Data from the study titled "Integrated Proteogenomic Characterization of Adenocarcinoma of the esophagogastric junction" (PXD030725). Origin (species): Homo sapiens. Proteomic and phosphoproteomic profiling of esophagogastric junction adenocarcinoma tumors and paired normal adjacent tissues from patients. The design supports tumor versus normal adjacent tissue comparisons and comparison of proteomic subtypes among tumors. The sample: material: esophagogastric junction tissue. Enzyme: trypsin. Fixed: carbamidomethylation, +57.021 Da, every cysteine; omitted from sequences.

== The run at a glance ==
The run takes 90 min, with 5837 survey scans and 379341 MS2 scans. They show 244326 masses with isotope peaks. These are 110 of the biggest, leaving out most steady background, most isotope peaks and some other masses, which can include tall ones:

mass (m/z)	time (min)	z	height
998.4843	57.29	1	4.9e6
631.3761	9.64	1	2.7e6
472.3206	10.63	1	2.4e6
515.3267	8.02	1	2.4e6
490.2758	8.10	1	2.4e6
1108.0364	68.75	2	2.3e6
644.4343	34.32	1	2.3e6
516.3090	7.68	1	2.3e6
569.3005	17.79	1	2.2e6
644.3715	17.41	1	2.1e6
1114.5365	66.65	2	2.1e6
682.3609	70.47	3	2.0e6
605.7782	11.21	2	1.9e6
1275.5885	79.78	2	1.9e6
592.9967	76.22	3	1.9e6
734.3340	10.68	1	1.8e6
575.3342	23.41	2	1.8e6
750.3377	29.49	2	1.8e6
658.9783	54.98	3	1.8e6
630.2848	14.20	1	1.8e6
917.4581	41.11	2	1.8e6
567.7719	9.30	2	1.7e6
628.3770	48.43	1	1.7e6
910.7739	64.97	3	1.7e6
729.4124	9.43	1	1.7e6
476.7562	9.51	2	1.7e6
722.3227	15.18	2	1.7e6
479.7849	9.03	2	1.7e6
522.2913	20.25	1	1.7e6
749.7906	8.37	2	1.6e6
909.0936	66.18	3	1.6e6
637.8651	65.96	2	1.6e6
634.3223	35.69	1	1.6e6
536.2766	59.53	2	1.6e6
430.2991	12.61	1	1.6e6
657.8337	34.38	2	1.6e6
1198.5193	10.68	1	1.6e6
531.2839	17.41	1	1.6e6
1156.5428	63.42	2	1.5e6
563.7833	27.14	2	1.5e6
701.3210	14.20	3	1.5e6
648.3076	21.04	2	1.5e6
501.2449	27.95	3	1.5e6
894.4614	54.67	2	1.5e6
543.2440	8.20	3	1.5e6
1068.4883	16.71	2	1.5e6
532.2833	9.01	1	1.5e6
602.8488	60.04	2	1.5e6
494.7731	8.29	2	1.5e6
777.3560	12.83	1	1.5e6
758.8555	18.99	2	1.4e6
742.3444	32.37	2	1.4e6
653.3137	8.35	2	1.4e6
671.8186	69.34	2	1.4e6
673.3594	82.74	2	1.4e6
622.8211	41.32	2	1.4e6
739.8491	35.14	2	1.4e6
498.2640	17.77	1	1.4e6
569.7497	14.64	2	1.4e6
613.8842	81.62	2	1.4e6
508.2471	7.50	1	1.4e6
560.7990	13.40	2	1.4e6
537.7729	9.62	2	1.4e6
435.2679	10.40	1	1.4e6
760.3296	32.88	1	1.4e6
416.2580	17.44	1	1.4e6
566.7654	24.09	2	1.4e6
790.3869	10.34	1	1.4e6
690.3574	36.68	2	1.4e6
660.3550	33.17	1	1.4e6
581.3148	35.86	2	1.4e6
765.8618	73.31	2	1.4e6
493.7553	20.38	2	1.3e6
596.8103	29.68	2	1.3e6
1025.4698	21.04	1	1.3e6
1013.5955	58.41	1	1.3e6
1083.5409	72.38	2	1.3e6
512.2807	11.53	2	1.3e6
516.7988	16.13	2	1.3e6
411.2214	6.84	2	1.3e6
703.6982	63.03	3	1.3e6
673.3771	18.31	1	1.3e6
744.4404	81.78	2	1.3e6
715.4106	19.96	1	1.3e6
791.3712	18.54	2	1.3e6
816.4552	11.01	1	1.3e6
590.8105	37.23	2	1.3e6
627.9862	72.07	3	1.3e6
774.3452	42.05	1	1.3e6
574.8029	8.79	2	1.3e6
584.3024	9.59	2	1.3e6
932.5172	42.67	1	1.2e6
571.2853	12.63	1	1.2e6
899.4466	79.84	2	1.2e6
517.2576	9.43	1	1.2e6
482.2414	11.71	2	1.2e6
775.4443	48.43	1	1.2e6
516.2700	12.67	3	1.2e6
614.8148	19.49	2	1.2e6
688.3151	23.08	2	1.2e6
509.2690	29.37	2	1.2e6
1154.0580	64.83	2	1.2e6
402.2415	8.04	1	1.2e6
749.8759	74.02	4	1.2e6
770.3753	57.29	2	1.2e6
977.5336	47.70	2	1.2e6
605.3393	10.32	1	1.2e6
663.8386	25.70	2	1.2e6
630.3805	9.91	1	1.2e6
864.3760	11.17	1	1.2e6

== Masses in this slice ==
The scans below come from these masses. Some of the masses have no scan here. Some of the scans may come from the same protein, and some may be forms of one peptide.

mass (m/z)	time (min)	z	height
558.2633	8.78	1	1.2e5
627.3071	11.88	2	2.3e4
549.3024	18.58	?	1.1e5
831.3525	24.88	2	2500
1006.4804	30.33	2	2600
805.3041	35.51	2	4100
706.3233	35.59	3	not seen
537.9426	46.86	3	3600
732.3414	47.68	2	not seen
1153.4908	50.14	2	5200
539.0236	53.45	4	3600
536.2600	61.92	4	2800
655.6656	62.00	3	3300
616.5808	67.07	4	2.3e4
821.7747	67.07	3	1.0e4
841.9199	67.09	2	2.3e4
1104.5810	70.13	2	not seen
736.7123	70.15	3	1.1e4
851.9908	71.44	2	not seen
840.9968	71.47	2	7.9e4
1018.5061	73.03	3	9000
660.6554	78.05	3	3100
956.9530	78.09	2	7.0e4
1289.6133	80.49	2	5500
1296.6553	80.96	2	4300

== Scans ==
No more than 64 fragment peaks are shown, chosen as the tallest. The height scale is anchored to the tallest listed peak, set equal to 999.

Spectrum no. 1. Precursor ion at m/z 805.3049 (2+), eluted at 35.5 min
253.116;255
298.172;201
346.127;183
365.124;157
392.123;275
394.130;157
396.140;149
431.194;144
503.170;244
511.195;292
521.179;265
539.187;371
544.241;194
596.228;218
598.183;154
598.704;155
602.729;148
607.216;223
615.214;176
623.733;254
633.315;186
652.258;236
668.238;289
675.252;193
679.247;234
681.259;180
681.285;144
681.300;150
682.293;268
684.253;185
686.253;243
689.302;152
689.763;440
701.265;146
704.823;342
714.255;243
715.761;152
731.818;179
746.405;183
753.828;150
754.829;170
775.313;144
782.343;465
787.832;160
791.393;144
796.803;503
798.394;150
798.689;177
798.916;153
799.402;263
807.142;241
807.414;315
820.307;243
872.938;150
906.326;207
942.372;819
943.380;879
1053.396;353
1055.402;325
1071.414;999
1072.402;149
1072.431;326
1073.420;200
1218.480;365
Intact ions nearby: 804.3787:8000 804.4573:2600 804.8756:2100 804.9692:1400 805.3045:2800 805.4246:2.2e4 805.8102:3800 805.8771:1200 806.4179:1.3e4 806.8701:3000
What each peak is: [(253.12, "y2"), (544.24, "y4"), (681.30, "y5"), (782.34, "y6"), (942.37, "y7"), (1071.41, "y8"), (1218.48, "y9"), (689.76, "y10^2"), (392.12, "b4"), (539.19, "b5"), (668.24, "b6"), (615.21, "b10^2"), (679.25, "b11^2"), (1053.40, "y8-H2O"), (681.26, "y10-NH3^2"), (521.18, "b5-H2O"), (714.26, "b12-NH3^2"), (511.20, "a5"), (796.80, "parent-NH3^2"), (943.38, "y7 M+1")]
ID: GSSCFECTHYQSF (99%)

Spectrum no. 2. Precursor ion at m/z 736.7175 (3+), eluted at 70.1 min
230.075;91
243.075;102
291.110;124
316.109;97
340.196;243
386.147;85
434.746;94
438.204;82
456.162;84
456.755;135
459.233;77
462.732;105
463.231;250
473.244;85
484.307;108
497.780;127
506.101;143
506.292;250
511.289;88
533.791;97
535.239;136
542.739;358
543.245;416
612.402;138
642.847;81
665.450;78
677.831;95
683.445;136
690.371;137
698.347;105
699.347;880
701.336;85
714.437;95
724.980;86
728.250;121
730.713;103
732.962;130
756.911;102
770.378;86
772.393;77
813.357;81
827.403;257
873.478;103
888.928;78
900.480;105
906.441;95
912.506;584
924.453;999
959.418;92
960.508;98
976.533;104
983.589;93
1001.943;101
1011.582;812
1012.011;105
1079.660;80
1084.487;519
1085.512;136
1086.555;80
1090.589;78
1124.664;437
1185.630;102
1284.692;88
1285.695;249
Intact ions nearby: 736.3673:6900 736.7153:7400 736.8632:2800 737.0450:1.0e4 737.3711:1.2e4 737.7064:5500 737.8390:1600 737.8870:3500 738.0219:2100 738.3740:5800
What each peak is: [(340.20, "y3"), (699.35, "y6"), (770.38, "y7"), (827.40, "y8"), (924.45, "y9"), (462.73, "y9^2"), (1084.49, "y10"), (542.74, "y10^2"), (1012.01, "y19^2"), (612.40, "b6"), (683.45, "b7"), (912.51, "b9"), (456.76, "b9^2"), (1011.58, "b10"), (506.29, "b10^2"), (1124.66, "b11"), (1284.69, "b12"), (642.85, "b12^2"), (906.44, "y9-H2O"), (497.78, "b10-NH3^2"), (983.59, "a10"), (730.71, "parent-H2O^3"), (230.08, "int(DN)"), (386.15, "int(CPGA)"), (543.25, "y10^2 M+1")]
ID: KGTVLLADNVICPGAPDFLAH (99%)

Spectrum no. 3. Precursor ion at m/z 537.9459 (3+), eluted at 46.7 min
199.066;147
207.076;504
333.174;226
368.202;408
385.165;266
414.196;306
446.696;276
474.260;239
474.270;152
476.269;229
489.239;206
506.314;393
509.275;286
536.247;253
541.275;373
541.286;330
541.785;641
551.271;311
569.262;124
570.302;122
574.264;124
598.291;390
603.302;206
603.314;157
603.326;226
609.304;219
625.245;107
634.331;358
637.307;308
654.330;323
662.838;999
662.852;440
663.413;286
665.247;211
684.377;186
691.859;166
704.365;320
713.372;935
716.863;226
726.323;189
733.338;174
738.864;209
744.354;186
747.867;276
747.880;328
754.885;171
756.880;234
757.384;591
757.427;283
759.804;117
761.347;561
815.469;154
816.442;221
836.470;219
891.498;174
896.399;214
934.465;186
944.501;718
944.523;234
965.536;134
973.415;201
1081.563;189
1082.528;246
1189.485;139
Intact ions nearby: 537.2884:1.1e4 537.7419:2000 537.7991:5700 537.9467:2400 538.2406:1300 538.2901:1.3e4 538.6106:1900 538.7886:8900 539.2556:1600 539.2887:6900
What each peak is: [(474.27, "y4"), (603.31, "y5"), (815.47, "y7"), (944.50, "y8"), (1081.56, "y9"), (541.29, "y9^2"), (634.33, "y11^2"), (662.85, "y12^2"), (713.37, "y13^2"), (756.88, "y14^2"), (654.33, "y12-NH3^2"), (704.37, "y13-H2O^2"), (747.88, "y14-H2O^2"), (414.20, "b5-H2O")]
ID: VSTGSVHEVLELADR (99%)

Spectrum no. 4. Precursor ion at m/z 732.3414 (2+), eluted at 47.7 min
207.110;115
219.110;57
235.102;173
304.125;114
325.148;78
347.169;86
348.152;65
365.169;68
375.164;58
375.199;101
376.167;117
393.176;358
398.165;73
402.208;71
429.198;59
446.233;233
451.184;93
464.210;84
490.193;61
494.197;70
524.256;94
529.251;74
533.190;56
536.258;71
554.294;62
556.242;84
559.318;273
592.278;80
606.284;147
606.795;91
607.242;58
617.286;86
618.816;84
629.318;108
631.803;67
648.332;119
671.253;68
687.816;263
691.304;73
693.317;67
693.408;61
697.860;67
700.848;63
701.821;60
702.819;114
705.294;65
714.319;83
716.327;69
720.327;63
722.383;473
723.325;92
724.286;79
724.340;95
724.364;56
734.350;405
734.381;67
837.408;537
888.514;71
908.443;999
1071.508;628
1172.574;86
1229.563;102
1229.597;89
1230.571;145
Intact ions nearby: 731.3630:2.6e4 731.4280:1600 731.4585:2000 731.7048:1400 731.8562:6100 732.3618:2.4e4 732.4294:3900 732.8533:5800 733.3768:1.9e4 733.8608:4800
What each peak is: [(375.20, "y3"), (446.23, "y4"), (559.32, "y5"), (722.38, "y6"), (837.41, "y7"), (908.44, "y8"), (1071.51, "y9"), (536.26, "y9^2"), (1229.56, "y11"), (393.18, "b4"), (556.24, "b5"), (606.28, "y11-H2O^2"), (687.82, "y12-H2O^2"), (375.16, "b4-H2O"), (724.29, "b7-H2O"), (207.11, "a2"), (451.18, "int(TYAD)"), (1230.57, "y11 M+1")]
ID: AYGTYADYLAEAR (99%)

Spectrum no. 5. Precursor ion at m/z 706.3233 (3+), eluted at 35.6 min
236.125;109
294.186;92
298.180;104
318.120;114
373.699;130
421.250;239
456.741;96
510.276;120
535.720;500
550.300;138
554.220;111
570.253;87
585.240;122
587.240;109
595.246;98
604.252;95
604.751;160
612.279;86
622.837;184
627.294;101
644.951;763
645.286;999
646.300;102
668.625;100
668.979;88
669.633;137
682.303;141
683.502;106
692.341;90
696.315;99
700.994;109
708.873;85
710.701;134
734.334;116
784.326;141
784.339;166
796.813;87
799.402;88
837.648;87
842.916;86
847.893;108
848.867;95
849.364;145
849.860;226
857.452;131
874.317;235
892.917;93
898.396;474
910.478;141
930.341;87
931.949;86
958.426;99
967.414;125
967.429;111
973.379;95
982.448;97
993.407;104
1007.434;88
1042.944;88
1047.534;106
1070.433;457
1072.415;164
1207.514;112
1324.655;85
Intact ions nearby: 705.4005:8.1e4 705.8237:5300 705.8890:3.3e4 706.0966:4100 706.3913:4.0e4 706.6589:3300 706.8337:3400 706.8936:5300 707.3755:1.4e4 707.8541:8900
What each peak is: [(585.24, "y4"), (874.32, "y6"), (973.38, "y7"), (1070.43, "y8"), (535.72, "y8^2"), (1207.51, "y9"), (604.25, "y9^2"), (784.34, "y12^2"), (848.87, "y13^2"), (898.40, "y14^2"), (644.95, "y15^3"), (421.25, "b4"), (550.30, "b5"), (910.48, "b8"), (1047.53, "b9"), (318.12, "y2-NH3"), (595.25, "y9-H2O^2"), (958.43, "y15-NH3^2"), (373.70, "b7-NH3^2"), (645.29, "y15^3 M+1"), (849.36, "y13^2 M+1"), (849.86, "y13^2 M+2")]
ID: LAHVENVFHPVECSYCR (99%)

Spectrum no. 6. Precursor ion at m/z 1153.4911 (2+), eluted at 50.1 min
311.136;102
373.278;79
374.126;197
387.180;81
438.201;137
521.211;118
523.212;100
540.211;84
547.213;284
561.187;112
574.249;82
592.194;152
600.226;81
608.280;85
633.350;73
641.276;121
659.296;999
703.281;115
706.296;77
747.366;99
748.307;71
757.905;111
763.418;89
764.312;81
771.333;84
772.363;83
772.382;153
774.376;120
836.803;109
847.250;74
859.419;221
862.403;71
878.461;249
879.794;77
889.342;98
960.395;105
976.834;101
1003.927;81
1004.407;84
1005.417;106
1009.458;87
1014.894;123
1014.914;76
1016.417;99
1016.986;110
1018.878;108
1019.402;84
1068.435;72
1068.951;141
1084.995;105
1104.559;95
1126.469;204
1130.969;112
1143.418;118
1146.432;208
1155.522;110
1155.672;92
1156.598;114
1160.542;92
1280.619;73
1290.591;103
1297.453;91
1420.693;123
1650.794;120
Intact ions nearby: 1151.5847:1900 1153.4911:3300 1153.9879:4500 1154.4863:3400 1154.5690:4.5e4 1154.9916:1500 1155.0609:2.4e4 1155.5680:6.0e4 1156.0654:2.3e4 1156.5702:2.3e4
What each peak is: [(659.30, "y5"), (772.38, "y6"), (859.42, "y7"), (1160.54, "y10"), (960.40, "y16^2"), (1003.93, "y17^2"), (1068.44, "y18^2"), (387.18, "b4"), (547.21, "b5"), (1146.43, "b10")]
ID: AVESCPDEEEGPFSLPEEER (90%)

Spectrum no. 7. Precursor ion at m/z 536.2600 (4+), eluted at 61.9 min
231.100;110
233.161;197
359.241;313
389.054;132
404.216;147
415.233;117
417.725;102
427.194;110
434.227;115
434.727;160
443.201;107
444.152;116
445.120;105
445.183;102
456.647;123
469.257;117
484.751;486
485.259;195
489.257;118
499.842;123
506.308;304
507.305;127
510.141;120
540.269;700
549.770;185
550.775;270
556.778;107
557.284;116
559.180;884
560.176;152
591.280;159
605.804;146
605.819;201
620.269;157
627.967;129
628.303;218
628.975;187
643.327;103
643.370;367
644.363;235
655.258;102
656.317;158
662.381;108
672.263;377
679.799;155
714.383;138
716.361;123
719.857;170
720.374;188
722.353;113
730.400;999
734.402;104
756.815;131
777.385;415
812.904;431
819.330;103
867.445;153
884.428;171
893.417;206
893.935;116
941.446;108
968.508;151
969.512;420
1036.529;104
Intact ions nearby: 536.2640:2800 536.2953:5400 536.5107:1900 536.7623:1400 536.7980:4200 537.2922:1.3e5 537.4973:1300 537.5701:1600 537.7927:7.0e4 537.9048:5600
What each peak is: [(359.24, "y3"), (506.31, "y4"), (643.37, "y5"), (730.40, "y6"), (867.45, "y7"), (434.23, "y7^2"), (968.51, "y8"), (484.75, "y8^2"), (605.82, "y10^2"), (404.22, "y10^3"), (777.39, "y13^2"), (812.90, "y14^2"), (941.45, "y16^2"), (627.97, "y16^3"), (819.33, "b7"), (540.27, "y9-H2O^2"), (233.16, "a2"), (444.15, "int(PCAD)"), (469.26, "int(HFLA)"), (559.18, "int(PCADD)"), (672.26, "int(PCADDL)"), (628.30, "y16^3 M+1")]
ID: LFPCADDLLETHSHFLAR (99%)

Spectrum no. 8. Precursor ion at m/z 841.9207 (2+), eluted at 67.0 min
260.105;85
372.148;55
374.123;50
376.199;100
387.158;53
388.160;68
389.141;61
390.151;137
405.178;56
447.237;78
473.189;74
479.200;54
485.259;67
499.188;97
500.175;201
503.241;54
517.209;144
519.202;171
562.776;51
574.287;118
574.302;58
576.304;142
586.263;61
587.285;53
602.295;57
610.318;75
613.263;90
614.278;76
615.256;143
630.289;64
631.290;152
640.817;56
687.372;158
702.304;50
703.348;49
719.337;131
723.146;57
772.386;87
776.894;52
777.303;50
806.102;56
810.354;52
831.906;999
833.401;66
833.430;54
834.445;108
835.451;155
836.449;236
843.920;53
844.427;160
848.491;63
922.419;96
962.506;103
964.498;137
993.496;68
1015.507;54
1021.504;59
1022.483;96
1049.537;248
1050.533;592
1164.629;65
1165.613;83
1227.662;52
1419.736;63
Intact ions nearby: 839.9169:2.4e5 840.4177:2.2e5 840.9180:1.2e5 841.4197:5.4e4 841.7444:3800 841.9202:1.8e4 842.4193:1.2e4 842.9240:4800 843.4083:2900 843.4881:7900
What each peak is: [(1050.53, "y8"), (260.11, "b2"), (388.16, "b3"), (517.21, "b4"), (630.29, "b5"), (500.18, "b4-NH3"), (613.26, "b5-NH3"), (602.30, "a5"), (631.29, "b5 M+1")]
ID: QMQEIHRHALNM(+15.99)R as its M+3 isotope (30%)

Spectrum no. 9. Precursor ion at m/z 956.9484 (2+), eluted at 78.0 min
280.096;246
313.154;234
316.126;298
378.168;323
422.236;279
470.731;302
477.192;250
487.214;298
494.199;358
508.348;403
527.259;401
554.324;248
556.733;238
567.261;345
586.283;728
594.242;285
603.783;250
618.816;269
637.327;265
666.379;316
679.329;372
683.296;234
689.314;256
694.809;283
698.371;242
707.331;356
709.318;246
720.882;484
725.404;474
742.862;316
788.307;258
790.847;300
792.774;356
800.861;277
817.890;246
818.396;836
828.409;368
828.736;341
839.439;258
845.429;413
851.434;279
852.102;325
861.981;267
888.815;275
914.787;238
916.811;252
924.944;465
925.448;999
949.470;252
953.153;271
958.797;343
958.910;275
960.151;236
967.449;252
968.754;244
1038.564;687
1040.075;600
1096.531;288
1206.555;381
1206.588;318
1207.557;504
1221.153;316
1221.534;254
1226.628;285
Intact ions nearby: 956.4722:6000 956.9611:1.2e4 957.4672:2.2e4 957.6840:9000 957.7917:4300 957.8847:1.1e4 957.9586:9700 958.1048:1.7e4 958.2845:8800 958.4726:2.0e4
What each peak is: [(698.37, "y5"), (845.43, "y6"), (1206.56, "y9"), (603.78, "y9^2"), (817.89, "y13^2"), (378.17, "b3"), (594.24, "b5"), (707.33, "b6"), (790.85, "b13^2"), (567.26, "y4-H2O"), (828.41, "y6-NH3"), (689.31, "b6-H2O"), (679.33, "a6"), (924.94, "parent-CH4SO^2"), (925.45, "parent-CH4SO^2 M+1"), (1207.56, "y9 M+1")]
ID: YDVDTLDM(+15.99)VFLDHWK (99%)

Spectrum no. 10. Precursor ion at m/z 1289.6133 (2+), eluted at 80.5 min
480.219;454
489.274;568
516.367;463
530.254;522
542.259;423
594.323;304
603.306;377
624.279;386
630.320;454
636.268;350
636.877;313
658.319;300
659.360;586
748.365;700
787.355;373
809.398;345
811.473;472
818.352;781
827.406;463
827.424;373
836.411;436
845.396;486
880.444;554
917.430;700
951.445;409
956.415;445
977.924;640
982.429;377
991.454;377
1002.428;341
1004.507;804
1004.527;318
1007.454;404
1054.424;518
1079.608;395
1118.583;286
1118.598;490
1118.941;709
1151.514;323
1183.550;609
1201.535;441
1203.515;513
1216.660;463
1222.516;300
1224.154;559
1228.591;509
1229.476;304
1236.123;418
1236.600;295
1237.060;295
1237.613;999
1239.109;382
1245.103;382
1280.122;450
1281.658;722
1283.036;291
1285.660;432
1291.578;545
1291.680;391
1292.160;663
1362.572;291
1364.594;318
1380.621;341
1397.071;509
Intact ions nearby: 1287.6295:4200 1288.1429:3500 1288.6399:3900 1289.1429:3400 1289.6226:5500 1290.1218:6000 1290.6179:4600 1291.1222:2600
What each peak is: [(489.27, "y4"), (1004.51, "y9"), (1216.66, "y11"), (1239.11, "y21^2"), (658.32, "b5"), (818.35, "b6"), (917.43, "b7"), (1362.57, "b11"), (956.42, "b8-H2O")]
ID: TLQEWCVGCEVVLSGIEEQVSR (90%)

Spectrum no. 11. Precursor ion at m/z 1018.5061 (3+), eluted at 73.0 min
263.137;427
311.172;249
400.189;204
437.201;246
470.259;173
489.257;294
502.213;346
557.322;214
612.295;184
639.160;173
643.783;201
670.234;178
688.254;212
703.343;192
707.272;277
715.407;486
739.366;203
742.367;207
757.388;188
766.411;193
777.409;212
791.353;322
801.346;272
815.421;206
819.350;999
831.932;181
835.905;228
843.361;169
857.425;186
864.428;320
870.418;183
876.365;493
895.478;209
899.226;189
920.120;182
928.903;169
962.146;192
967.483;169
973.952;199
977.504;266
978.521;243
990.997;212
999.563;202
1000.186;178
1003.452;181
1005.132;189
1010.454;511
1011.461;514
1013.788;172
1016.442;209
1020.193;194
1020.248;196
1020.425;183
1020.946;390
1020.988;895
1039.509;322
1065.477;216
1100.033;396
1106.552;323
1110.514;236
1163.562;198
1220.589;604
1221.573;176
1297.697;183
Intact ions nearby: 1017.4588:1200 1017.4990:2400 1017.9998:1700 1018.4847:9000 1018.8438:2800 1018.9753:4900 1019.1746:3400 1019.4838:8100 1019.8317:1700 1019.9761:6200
What each peak is: none made
ID: unassigned

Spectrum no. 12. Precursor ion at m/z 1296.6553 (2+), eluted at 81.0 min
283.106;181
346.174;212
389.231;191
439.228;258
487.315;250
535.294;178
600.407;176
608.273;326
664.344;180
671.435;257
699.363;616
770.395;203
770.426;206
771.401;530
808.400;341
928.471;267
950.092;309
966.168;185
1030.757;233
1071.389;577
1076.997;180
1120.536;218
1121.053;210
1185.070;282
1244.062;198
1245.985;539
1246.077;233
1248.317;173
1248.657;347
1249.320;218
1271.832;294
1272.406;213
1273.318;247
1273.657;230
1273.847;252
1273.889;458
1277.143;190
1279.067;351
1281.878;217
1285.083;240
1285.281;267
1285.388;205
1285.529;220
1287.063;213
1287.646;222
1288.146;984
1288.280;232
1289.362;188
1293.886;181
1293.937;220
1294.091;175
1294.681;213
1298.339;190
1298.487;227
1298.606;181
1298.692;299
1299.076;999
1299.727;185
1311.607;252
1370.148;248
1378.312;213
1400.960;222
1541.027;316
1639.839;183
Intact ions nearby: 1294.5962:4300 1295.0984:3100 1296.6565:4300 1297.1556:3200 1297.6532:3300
What each peak is: [(487.32, "y4"), (600.41, "y5"), (671.44, "y6"), (699.36, "b6"), (770.40, "b7"), (928.47, "b9"), (1287.65, "parent-H2O^2"), (1288.15, "parent-NH3^2")]
ID: IIQNTEAGTEDYEDLTQALNLIK (90%)

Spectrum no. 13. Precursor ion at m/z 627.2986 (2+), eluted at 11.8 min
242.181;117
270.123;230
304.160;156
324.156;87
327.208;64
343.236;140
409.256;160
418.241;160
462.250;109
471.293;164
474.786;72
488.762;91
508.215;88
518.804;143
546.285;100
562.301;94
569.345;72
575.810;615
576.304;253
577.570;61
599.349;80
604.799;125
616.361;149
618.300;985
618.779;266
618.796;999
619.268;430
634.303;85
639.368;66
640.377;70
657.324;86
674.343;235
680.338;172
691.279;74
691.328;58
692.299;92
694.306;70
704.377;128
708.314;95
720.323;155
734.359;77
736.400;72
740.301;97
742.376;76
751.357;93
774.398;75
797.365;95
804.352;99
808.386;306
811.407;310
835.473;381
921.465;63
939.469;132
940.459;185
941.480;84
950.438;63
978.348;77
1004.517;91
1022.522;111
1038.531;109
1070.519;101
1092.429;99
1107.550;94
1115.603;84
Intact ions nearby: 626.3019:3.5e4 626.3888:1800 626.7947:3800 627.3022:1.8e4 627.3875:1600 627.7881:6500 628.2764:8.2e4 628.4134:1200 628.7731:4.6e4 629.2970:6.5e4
What each peak is: [(304.16, "y2"), (546.29, "y4"), (674.34, "y5"), (811.41, "y6"), (939.47, "y7"), (708.31, "b5"), (950.44, "b7"), (657.32, "y5-NH3"), (921.47, "y7-H2O"), (1107.55, "y8-H2O"), (691.28, "b5-NH3"), (618.30, "parent-H2O^2"), (618.80, "parent-NH3^2")]
ID: QWQHQELER (99%)

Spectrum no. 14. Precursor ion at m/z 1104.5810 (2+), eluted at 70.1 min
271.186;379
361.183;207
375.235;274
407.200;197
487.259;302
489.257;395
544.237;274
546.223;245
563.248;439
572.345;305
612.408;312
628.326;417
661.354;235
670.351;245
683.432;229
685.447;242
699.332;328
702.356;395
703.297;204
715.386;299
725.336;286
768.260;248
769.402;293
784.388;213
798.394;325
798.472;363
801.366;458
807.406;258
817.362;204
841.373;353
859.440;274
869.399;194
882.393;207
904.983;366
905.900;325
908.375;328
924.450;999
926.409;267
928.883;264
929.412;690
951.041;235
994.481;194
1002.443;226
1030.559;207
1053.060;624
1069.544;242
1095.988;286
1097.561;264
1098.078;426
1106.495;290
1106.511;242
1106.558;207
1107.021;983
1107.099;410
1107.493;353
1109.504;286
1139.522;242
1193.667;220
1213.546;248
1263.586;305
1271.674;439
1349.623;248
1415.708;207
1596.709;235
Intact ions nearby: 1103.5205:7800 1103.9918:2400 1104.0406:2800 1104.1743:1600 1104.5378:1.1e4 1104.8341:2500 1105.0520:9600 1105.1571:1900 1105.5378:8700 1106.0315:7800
Same neutral mass as scan 2, in a different charge state and at about the same time. Shared peaks include scan 2's b6, b7, y6 and y9.
What each peak is: [(487.26, "y4"), (699.33, "y6"), (924.45, "y9"), (1596.71, "y15"), (612.41, "b6"), (683.43, "b7"), (798.47, "b8")]
ID: KGTVLLADNVICPGAPDFLAH (50%)

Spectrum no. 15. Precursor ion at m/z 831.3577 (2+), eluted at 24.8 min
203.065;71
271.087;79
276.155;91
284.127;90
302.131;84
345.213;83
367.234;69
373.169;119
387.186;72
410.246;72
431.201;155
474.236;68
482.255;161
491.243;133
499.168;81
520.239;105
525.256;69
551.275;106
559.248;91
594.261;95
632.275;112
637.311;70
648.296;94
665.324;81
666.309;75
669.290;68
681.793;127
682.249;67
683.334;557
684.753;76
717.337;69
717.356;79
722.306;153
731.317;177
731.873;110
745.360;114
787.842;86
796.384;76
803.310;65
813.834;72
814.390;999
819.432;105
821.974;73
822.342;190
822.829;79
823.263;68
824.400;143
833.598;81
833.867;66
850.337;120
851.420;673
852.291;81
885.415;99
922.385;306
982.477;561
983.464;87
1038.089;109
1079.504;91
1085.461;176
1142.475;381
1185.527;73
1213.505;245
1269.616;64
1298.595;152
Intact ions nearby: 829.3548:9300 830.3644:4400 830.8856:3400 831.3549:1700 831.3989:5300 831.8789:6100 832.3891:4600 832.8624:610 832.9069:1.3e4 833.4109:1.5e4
What each peak is: [(345.21, "y3"), (922.39, "y8"), (1085.46, "y9"), (1142.48, "y10"), (1213.51, "y11"), (731.32, "y13^2"), (302.13, "b3"), (520.24, "b5"), (284.13, "b3-H2O"), (431.20, "b4-H2O"), (559.25, "b6-H2O"), (722.31, "b7-H2O"), (822.34, "parent-H2O^2")]
ID: AETFAGYDCTNSPTK (99%)

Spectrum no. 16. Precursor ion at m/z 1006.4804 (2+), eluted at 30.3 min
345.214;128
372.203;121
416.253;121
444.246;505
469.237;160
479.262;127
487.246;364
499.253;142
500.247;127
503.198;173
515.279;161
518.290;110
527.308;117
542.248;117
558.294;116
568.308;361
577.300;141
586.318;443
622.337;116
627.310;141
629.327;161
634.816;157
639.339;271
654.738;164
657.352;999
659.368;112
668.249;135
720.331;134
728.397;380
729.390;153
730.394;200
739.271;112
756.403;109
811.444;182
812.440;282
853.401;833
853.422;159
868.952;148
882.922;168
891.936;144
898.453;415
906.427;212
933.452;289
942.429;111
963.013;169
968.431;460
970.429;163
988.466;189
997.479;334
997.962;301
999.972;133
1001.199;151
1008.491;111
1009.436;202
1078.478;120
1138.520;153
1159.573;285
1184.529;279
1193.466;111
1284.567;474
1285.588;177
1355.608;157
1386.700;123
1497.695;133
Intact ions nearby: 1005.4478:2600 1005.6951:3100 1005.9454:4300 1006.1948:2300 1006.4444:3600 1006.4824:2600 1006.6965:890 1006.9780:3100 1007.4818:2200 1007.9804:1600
What each peak is: [(499.25, "y4"), (627.31, "y5"), (853.40, "y7"), (968.43, "y8"), (1284.57, "y11"), (1355.61, "y12"), (1497.70, "y14"), (906.43, "y18^2"), (444.25, "b5"), (515.28, "b6"), (586.32, "b7"), (657.35, "b8"), (728.40, "b9"), (1159.57, "b13"), (1078.48, "y9-H2O"), (568.31, "b7-H2O"), (639.34, "b8-H2O"), (811.44, "b10-H2O"), (898.45, "b11-H2O"), (416.25, "a5"), (997.48, "parent-H2O^2"), (997.96, "parent-NH3^2")]
ID: VTTAAAAAATSQDPEQHLTE (99%)

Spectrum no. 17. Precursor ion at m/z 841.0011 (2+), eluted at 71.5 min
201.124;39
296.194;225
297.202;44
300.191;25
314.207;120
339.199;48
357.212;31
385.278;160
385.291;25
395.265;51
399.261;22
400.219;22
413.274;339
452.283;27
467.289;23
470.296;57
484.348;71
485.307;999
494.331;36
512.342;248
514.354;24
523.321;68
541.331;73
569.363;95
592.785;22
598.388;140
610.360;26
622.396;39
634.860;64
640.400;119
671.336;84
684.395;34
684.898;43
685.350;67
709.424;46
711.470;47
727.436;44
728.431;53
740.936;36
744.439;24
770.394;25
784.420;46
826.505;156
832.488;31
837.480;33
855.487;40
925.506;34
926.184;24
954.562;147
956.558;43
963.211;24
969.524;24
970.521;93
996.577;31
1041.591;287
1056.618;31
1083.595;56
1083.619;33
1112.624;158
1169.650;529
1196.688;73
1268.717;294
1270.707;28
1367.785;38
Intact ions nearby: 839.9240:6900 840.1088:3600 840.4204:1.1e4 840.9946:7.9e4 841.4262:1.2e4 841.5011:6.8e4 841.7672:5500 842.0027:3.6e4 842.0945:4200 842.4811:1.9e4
What each peak is: [(485.31, "y4"), (598.39, "y5"), (711.47, "y6"), (826.51, "y7"), (954.56, "y8"), (1041.59, "y9"), (1112.62, "y10"), (1169.65, "y11"), (1268.72, "y12"), (634.86, "y12^2"), (1367.79, "y13"), (684.40, "y13^2"), (740.94, "y14^2"), (201.12, "b2"), (314.21, "b3"), (413.27, "b4"), (512.34, "b5"), (569.36, "b6"), (640.40, "b7"), (727.44, "b8"), (855.49, "b9"), (970.52, "b10"), (1083.60, "b11"), (1196.69, "b12"), (296.19, "b3-H2O"), (395.27, "b4-H2O"), (494.33, "b5-H2O"), (622.40, "b7-H2O"), (709.42, "b8-H2O"), (837.48, "b9-H2O"), (385.28, "a4"), (484.35, "a5"), (832.49, "parent-NH3^2"), (339.20, "int(IPQ)"), (452.28, "int(IIPQ)"), (684.90, "y13^2 M+1")]
ID: VTLVVGASQDIIPQLK (99%)

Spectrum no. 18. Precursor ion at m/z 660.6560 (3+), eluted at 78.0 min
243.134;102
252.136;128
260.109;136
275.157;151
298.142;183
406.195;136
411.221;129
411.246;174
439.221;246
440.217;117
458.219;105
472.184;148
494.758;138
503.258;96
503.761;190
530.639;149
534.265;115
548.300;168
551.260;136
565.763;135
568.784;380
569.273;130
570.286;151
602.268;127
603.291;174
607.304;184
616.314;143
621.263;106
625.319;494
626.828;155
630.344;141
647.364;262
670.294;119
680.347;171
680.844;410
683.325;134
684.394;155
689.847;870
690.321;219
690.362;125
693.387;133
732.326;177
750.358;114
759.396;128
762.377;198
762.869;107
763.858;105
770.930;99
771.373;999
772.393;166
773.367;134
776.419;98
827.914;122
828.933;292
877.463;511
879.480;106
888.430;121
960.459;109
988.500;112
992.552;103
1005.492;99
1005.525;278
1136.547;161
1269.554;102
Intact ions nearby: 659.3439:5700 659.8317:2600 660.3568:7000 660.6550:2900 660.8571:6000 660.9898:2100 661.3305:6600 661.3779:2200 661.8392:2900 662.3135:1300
What each peak is: [(411.25, "y3"), (548.30, "y4"), (647.36, "y5"), (776.42, "y6"), (877.46, "y7"), (1005.53, "y8"), (503.26, "y8^2"), (1136.55, "y9"), (568.78, "y9^2"), (625.32, "y10^2"), (689.85, "y11^2"), (771.37, "y12^2"), (827.91, "y13^2"), (439.22, "b4"), (602.27, "b5"), (630.34, "y5-NH3"), (759.40, "y6-NH3"), (988.50, "y8-NH3"), (494.76, "y8-NH3^2"), (616.31, "y10-H2O^2"), (680.84, "y11-H2O^2"), (762.38, "y12-H2O^2"), (762.87, "y12-NH3^2"), (298.14, "a3"), (411.22, "a4"), (243.13, "int(EL)"), (406.20, "int(LYE)"), (458.22, "int(QTEV)")]
ID: (-17.03)-QDVLYELMQTEVHHVR (99%)

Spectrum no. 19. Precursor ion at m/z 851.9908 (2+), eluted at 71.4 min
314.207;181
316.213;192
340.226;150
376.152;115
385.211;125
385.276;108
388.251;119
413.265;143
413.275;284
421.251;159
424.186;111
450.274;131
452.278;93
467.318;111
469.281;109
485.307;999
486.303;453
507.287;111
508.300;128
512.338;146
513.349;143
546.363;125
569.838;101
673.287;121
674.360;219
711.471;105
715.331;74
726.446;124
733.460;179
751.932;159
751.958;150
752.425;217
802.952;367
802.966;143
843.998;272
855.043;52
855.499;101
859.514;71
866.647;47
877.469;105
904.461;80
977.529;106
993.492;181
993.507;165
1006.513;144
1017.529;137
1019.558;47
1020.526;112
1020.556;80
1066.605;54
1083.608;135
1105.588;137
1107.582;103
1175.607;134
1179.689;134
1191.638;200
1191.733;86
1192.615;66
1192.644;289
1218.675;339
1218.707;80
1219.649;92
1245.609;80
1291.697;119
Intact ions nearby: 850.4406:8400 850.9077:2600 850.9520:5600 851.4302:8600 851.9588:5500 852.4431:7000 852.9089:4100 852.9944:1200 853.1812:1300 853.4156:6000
Relative to scan 17, the neutral mass is about 21.98 Da heavier. The peaks in common include that scan's b3, b4, b5, b9, y4 and y6. Moved by the same mass, divided by the ion's charge: that scan's b11 to 1105.59, b12 to 1218.68, y11 to 1191.64, y14^2 to 751.93.
What each peak is: [(388.25, "y3"), (485.31, "y4"), (711.47, "y6"), (1191.64, "y11"), (751.93, "y14^2"), (314.21, "b3"), (413.28, "b4"), (512.34, "b5"), (855.50, "b9"), (1105.59, "b11"), (1218.68, "b12"), (1192.64, "y11 M+1")]
ID: VTLVVGASQDIIPQLK + a sodium ion in place of a proton (+21.982 Da) (site open) (90%)

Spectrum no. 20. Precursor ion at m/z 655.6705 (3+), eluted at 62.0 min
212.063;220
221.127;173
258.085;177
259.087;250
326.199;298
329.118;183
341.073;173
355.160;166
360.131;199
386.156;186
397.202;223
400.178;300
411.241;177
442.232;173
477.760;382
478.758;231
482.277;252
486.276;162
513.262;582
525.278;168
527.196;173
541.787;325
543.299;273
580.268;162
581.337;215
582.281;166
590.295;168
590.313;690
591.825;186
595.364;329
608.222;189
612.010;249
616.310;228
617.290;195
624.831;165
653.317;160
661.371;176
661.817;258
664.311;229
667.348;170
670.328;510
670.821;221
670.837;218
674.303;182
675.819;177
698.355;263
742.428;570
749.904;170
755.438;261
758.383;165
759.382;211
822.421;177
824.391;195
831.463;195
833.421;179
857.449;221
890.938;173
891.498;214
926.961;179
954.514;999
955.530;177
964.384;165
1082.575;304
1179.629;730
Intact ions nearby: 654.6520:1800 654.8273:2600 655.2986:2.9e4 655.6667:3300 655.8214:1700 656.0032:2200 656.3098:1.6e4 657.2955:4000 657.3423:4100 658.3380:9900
What each peak is: [(411.24, "y3"), (482.28, "y4"), (595.36, "y5"), (742.43, "y6"), (857.45, "y7"), (954.51, "y8"), (477.76, "y8^2"), (1082.58, "y10"), (541.79, "y10^2"), (1179.63, "y11"), (590.31, "y11^2"), (670.33, "y12^2"), (833.42, "y15^2"), (890.94, "y16^2"), (513.26, "b5"), (661.82, "y12-NH3^2"), (400.18, "int(ADNV)")]
ID: LADNVICPGAPDFLAHVR (99%)

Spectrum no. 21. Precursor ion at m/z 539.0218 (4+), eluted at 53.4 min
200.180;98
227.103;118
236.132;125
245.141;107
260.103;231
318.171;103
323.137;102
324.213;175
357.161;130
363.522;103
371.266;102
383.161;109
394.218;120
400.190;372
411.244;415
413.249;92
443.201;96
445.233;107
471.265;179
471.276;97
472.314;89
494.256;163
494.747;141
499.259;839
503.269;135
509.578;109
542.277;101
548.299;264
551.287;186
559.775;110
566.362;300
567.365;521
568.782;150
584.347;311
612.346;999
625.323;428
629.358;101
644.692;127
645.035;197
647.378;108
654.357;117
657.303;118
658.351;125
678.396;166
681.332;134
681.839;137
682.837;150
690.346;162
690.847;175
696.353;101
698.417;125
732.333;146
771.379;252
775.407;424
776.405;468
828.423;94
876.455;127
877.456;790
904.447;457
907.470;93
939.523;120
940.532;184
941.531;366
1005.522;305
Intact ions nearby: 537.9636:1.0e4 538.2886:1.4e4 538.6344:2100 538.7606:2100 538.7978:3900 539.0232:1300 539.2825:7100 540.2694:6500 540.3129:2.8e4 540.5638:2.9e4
Relative to scan 18, the neutral mass is about 173.11 Da heavier. The peaks in common include scan 18's y5, y6, y7, y8, y8^2, y9^2, y10^2 and y12^2. Shifted by that mass: that scan's b4 to 612.35 (b5 here).
What each peak is: [(411.24, "y3"), (548.30, "y4"), (647.38, "y5"), (776.41, "y6"), (877.46, "y7"), (1005.52, "y8"), (503.27, "y8^2"), (568.78, "y9^2"), (625.32, "y10^2"), (771.38, "y12^2"), (400.19, "b3"), (499.26, "b4"), (612.35, "b5"), (775.41, "b6"), (904.45, "b7"), (394.22, "y3-NH3"), (494.26, "y8-H2O^2"), (494.75, "y8-NH3^2"), (559.78, "y9-H2O^2"), (681.33, "y11-NH3^2"), (383.16, "b3-NH3"), (471.27, "a4"), (584.35, "a5"), (876.46, "a7"), (260.10, "int(MQ)"), (681.84, "y11-NH3^2 M+1")]
ID: RQDVLYELMQTEVHHVR (99%)

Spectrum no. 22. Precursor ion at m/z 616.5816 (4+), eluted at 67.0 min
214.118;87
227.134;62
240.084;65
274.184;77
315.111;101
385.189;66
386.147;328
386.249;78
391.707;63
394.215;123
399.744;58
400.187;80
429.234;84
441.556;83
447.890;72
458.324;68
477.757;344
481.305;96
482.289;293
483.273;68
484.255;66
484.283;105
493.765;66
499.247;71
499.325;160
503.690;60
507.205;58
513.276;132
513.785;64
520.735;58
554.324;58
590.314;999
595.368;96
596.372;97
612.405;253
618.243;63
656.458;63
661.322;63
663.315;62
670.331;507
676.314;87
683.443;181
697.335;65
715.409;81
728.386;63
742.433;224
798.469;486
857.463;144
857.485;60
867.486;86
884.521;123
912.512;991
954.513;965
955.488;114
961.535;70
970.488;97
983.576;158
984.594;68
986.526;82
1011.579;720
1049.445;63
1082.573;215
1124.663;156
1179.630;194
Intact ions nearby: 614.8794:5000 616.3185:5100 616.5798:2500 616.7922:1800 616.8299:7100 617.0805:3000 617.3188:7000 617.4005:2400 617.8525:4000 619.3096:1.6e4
Against scan 2, this peptide measures about 255.17 Da heavier. Recurring here: scan 2's b6, b7, b9, b10 and b11. Shifted by that mass, divided by the ion's charge: scan 2's y3 to 595.37 (y5 here), y6 to 954.51 (y8 here), y8 to 1082.57 (y10 here), y9 to 1179.63 (y11 here), y9^2 to 590.31 (y11^2 here).
What each peak is: [(274.18, "y2"), (595.37, "y5"), (742.43, "y6"), (857.46, "y7"), (429.23, "y7^2"), (954.51, "y8"), (477.76, "y8^2"), (513.28, "y9^2"), (1082.57, "y10"), (1179.63, "y11"), (590.31, "y11^2"), (670.33, "y12^2"), (499.33, "b5"), (612.41, "b6"), (683.44, "b7"), (798.47, "b8"), (399.74, "b8^2"), (912.51, "b9"), (1011.58, "b10"), (1124.66, "b11"), (394.22, "y3-NH3"), (661.32, "y12-H2O^2"), (481.31, "b5-H2O"), (554.32, "b11-NH3^2"), (884.52, "a9"), (214.12, "int(NV)"), (315.11, "int(CPG)"), (386.15, "int(CPGA)")]
ID: KGTVLLADNVICPGAPDFLAHVR (99%)

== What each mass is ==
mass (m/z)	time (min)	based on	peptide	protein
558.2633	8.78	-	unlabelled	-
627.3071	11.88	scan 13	QWQHQELER	ARHGEF18
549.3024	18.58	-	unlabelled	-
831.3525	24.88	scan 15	AETFAGYDCTNSPTK	ARHGEF18
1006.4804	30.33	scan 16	VTTAAAAAATSQDPEQHLTE	COPS7A
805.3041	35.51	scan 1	GSSCFECTHYQSF	COMT
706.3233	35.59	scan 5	LAHVENVFHPVECSYCR	DTNB
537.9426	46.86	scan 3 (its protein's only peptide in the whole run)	VSTGSVHEVLELADR	KLHL11 (rests on one peptide)
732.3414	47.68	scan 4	AYGTYADYLAEAR	COPS7A
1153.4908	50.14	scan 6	AVESCPDEEEGPFSLPEEER	ARHGEF18
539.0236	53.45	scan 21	RQDVLYELMQTEVHHVR	ARHGEF18
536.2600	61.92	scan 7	LFPCADDLLETHSHFLAR	ARHGEF18
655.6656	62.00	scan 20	LADNVICPGAPDFLAHVR	COMT
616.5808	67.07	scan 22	KGTVLLADNVICPGAPDFLAHVR	COMT
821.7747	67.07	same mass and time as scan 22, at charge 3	KGTVLLADNVICPGAPDFLAHVR	COMT
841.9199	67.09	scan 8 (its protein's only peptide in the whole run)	QMQEIHRHALNM(+15.99)R as its M+3 isotope (only a guess)	KLHL11, if the peptide is right (rests on one peptide)
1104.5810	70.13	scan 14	KGTVLLADNVICPGAPDFLAH (uncertain)	COMT, if the peptide is right
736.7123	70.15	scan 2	KGTVLLADNVICPGAPDFLAH	COMT
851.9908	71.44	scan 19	VTLVVGASQDIIPQLK with a sodium ion in place of a proton (+21.982 Da) (unlocalised)	COMT
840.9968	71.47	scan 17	VTLVVGASQDIIPQLK	COMT
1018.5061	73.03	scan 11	unlabelled	-
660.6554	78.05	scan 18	(-17.03)-QDVLYELMQTEVHHVR	ARHGEF18
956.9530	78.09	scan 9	YDVDTLDM(+15.99)VFLDHWK	COMT
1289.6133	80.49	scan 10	TLQEWCVGCEVVLSGIEEQVSR	COPS7A
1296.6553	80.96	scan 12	IIQNTEAGTEDYEDLTQALNLIK	ARHGEF18

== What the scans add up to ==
- Scans 1, 2, 9, 17, 19, 20 and 22: 6 peptides of Catechol O-methyltransferase (COMT, P21964). These scans cover residues 162-177, 180-194 and 212-247 of its 271 residues. Scan 14 may belong here too.
- Scans 4, 10 and 16: 3 peptides of COP9 signalosome complex subunit 7a (COPS7A, Q9UBW8). These scans cover residues 71-83, 173-194 and 222-241 of its 275 residues.
- Scans 6, 7, 12, 13, 15, 18 and 21: 7 peptides of Rho guanine nucleotide exchange factor 18 (ARHGEF18, Q6ZSZ5). These scans cover residues 448-464, 491-508, 613-635, 784-803, 910-924 and 1075-1083 of its 1361 residues.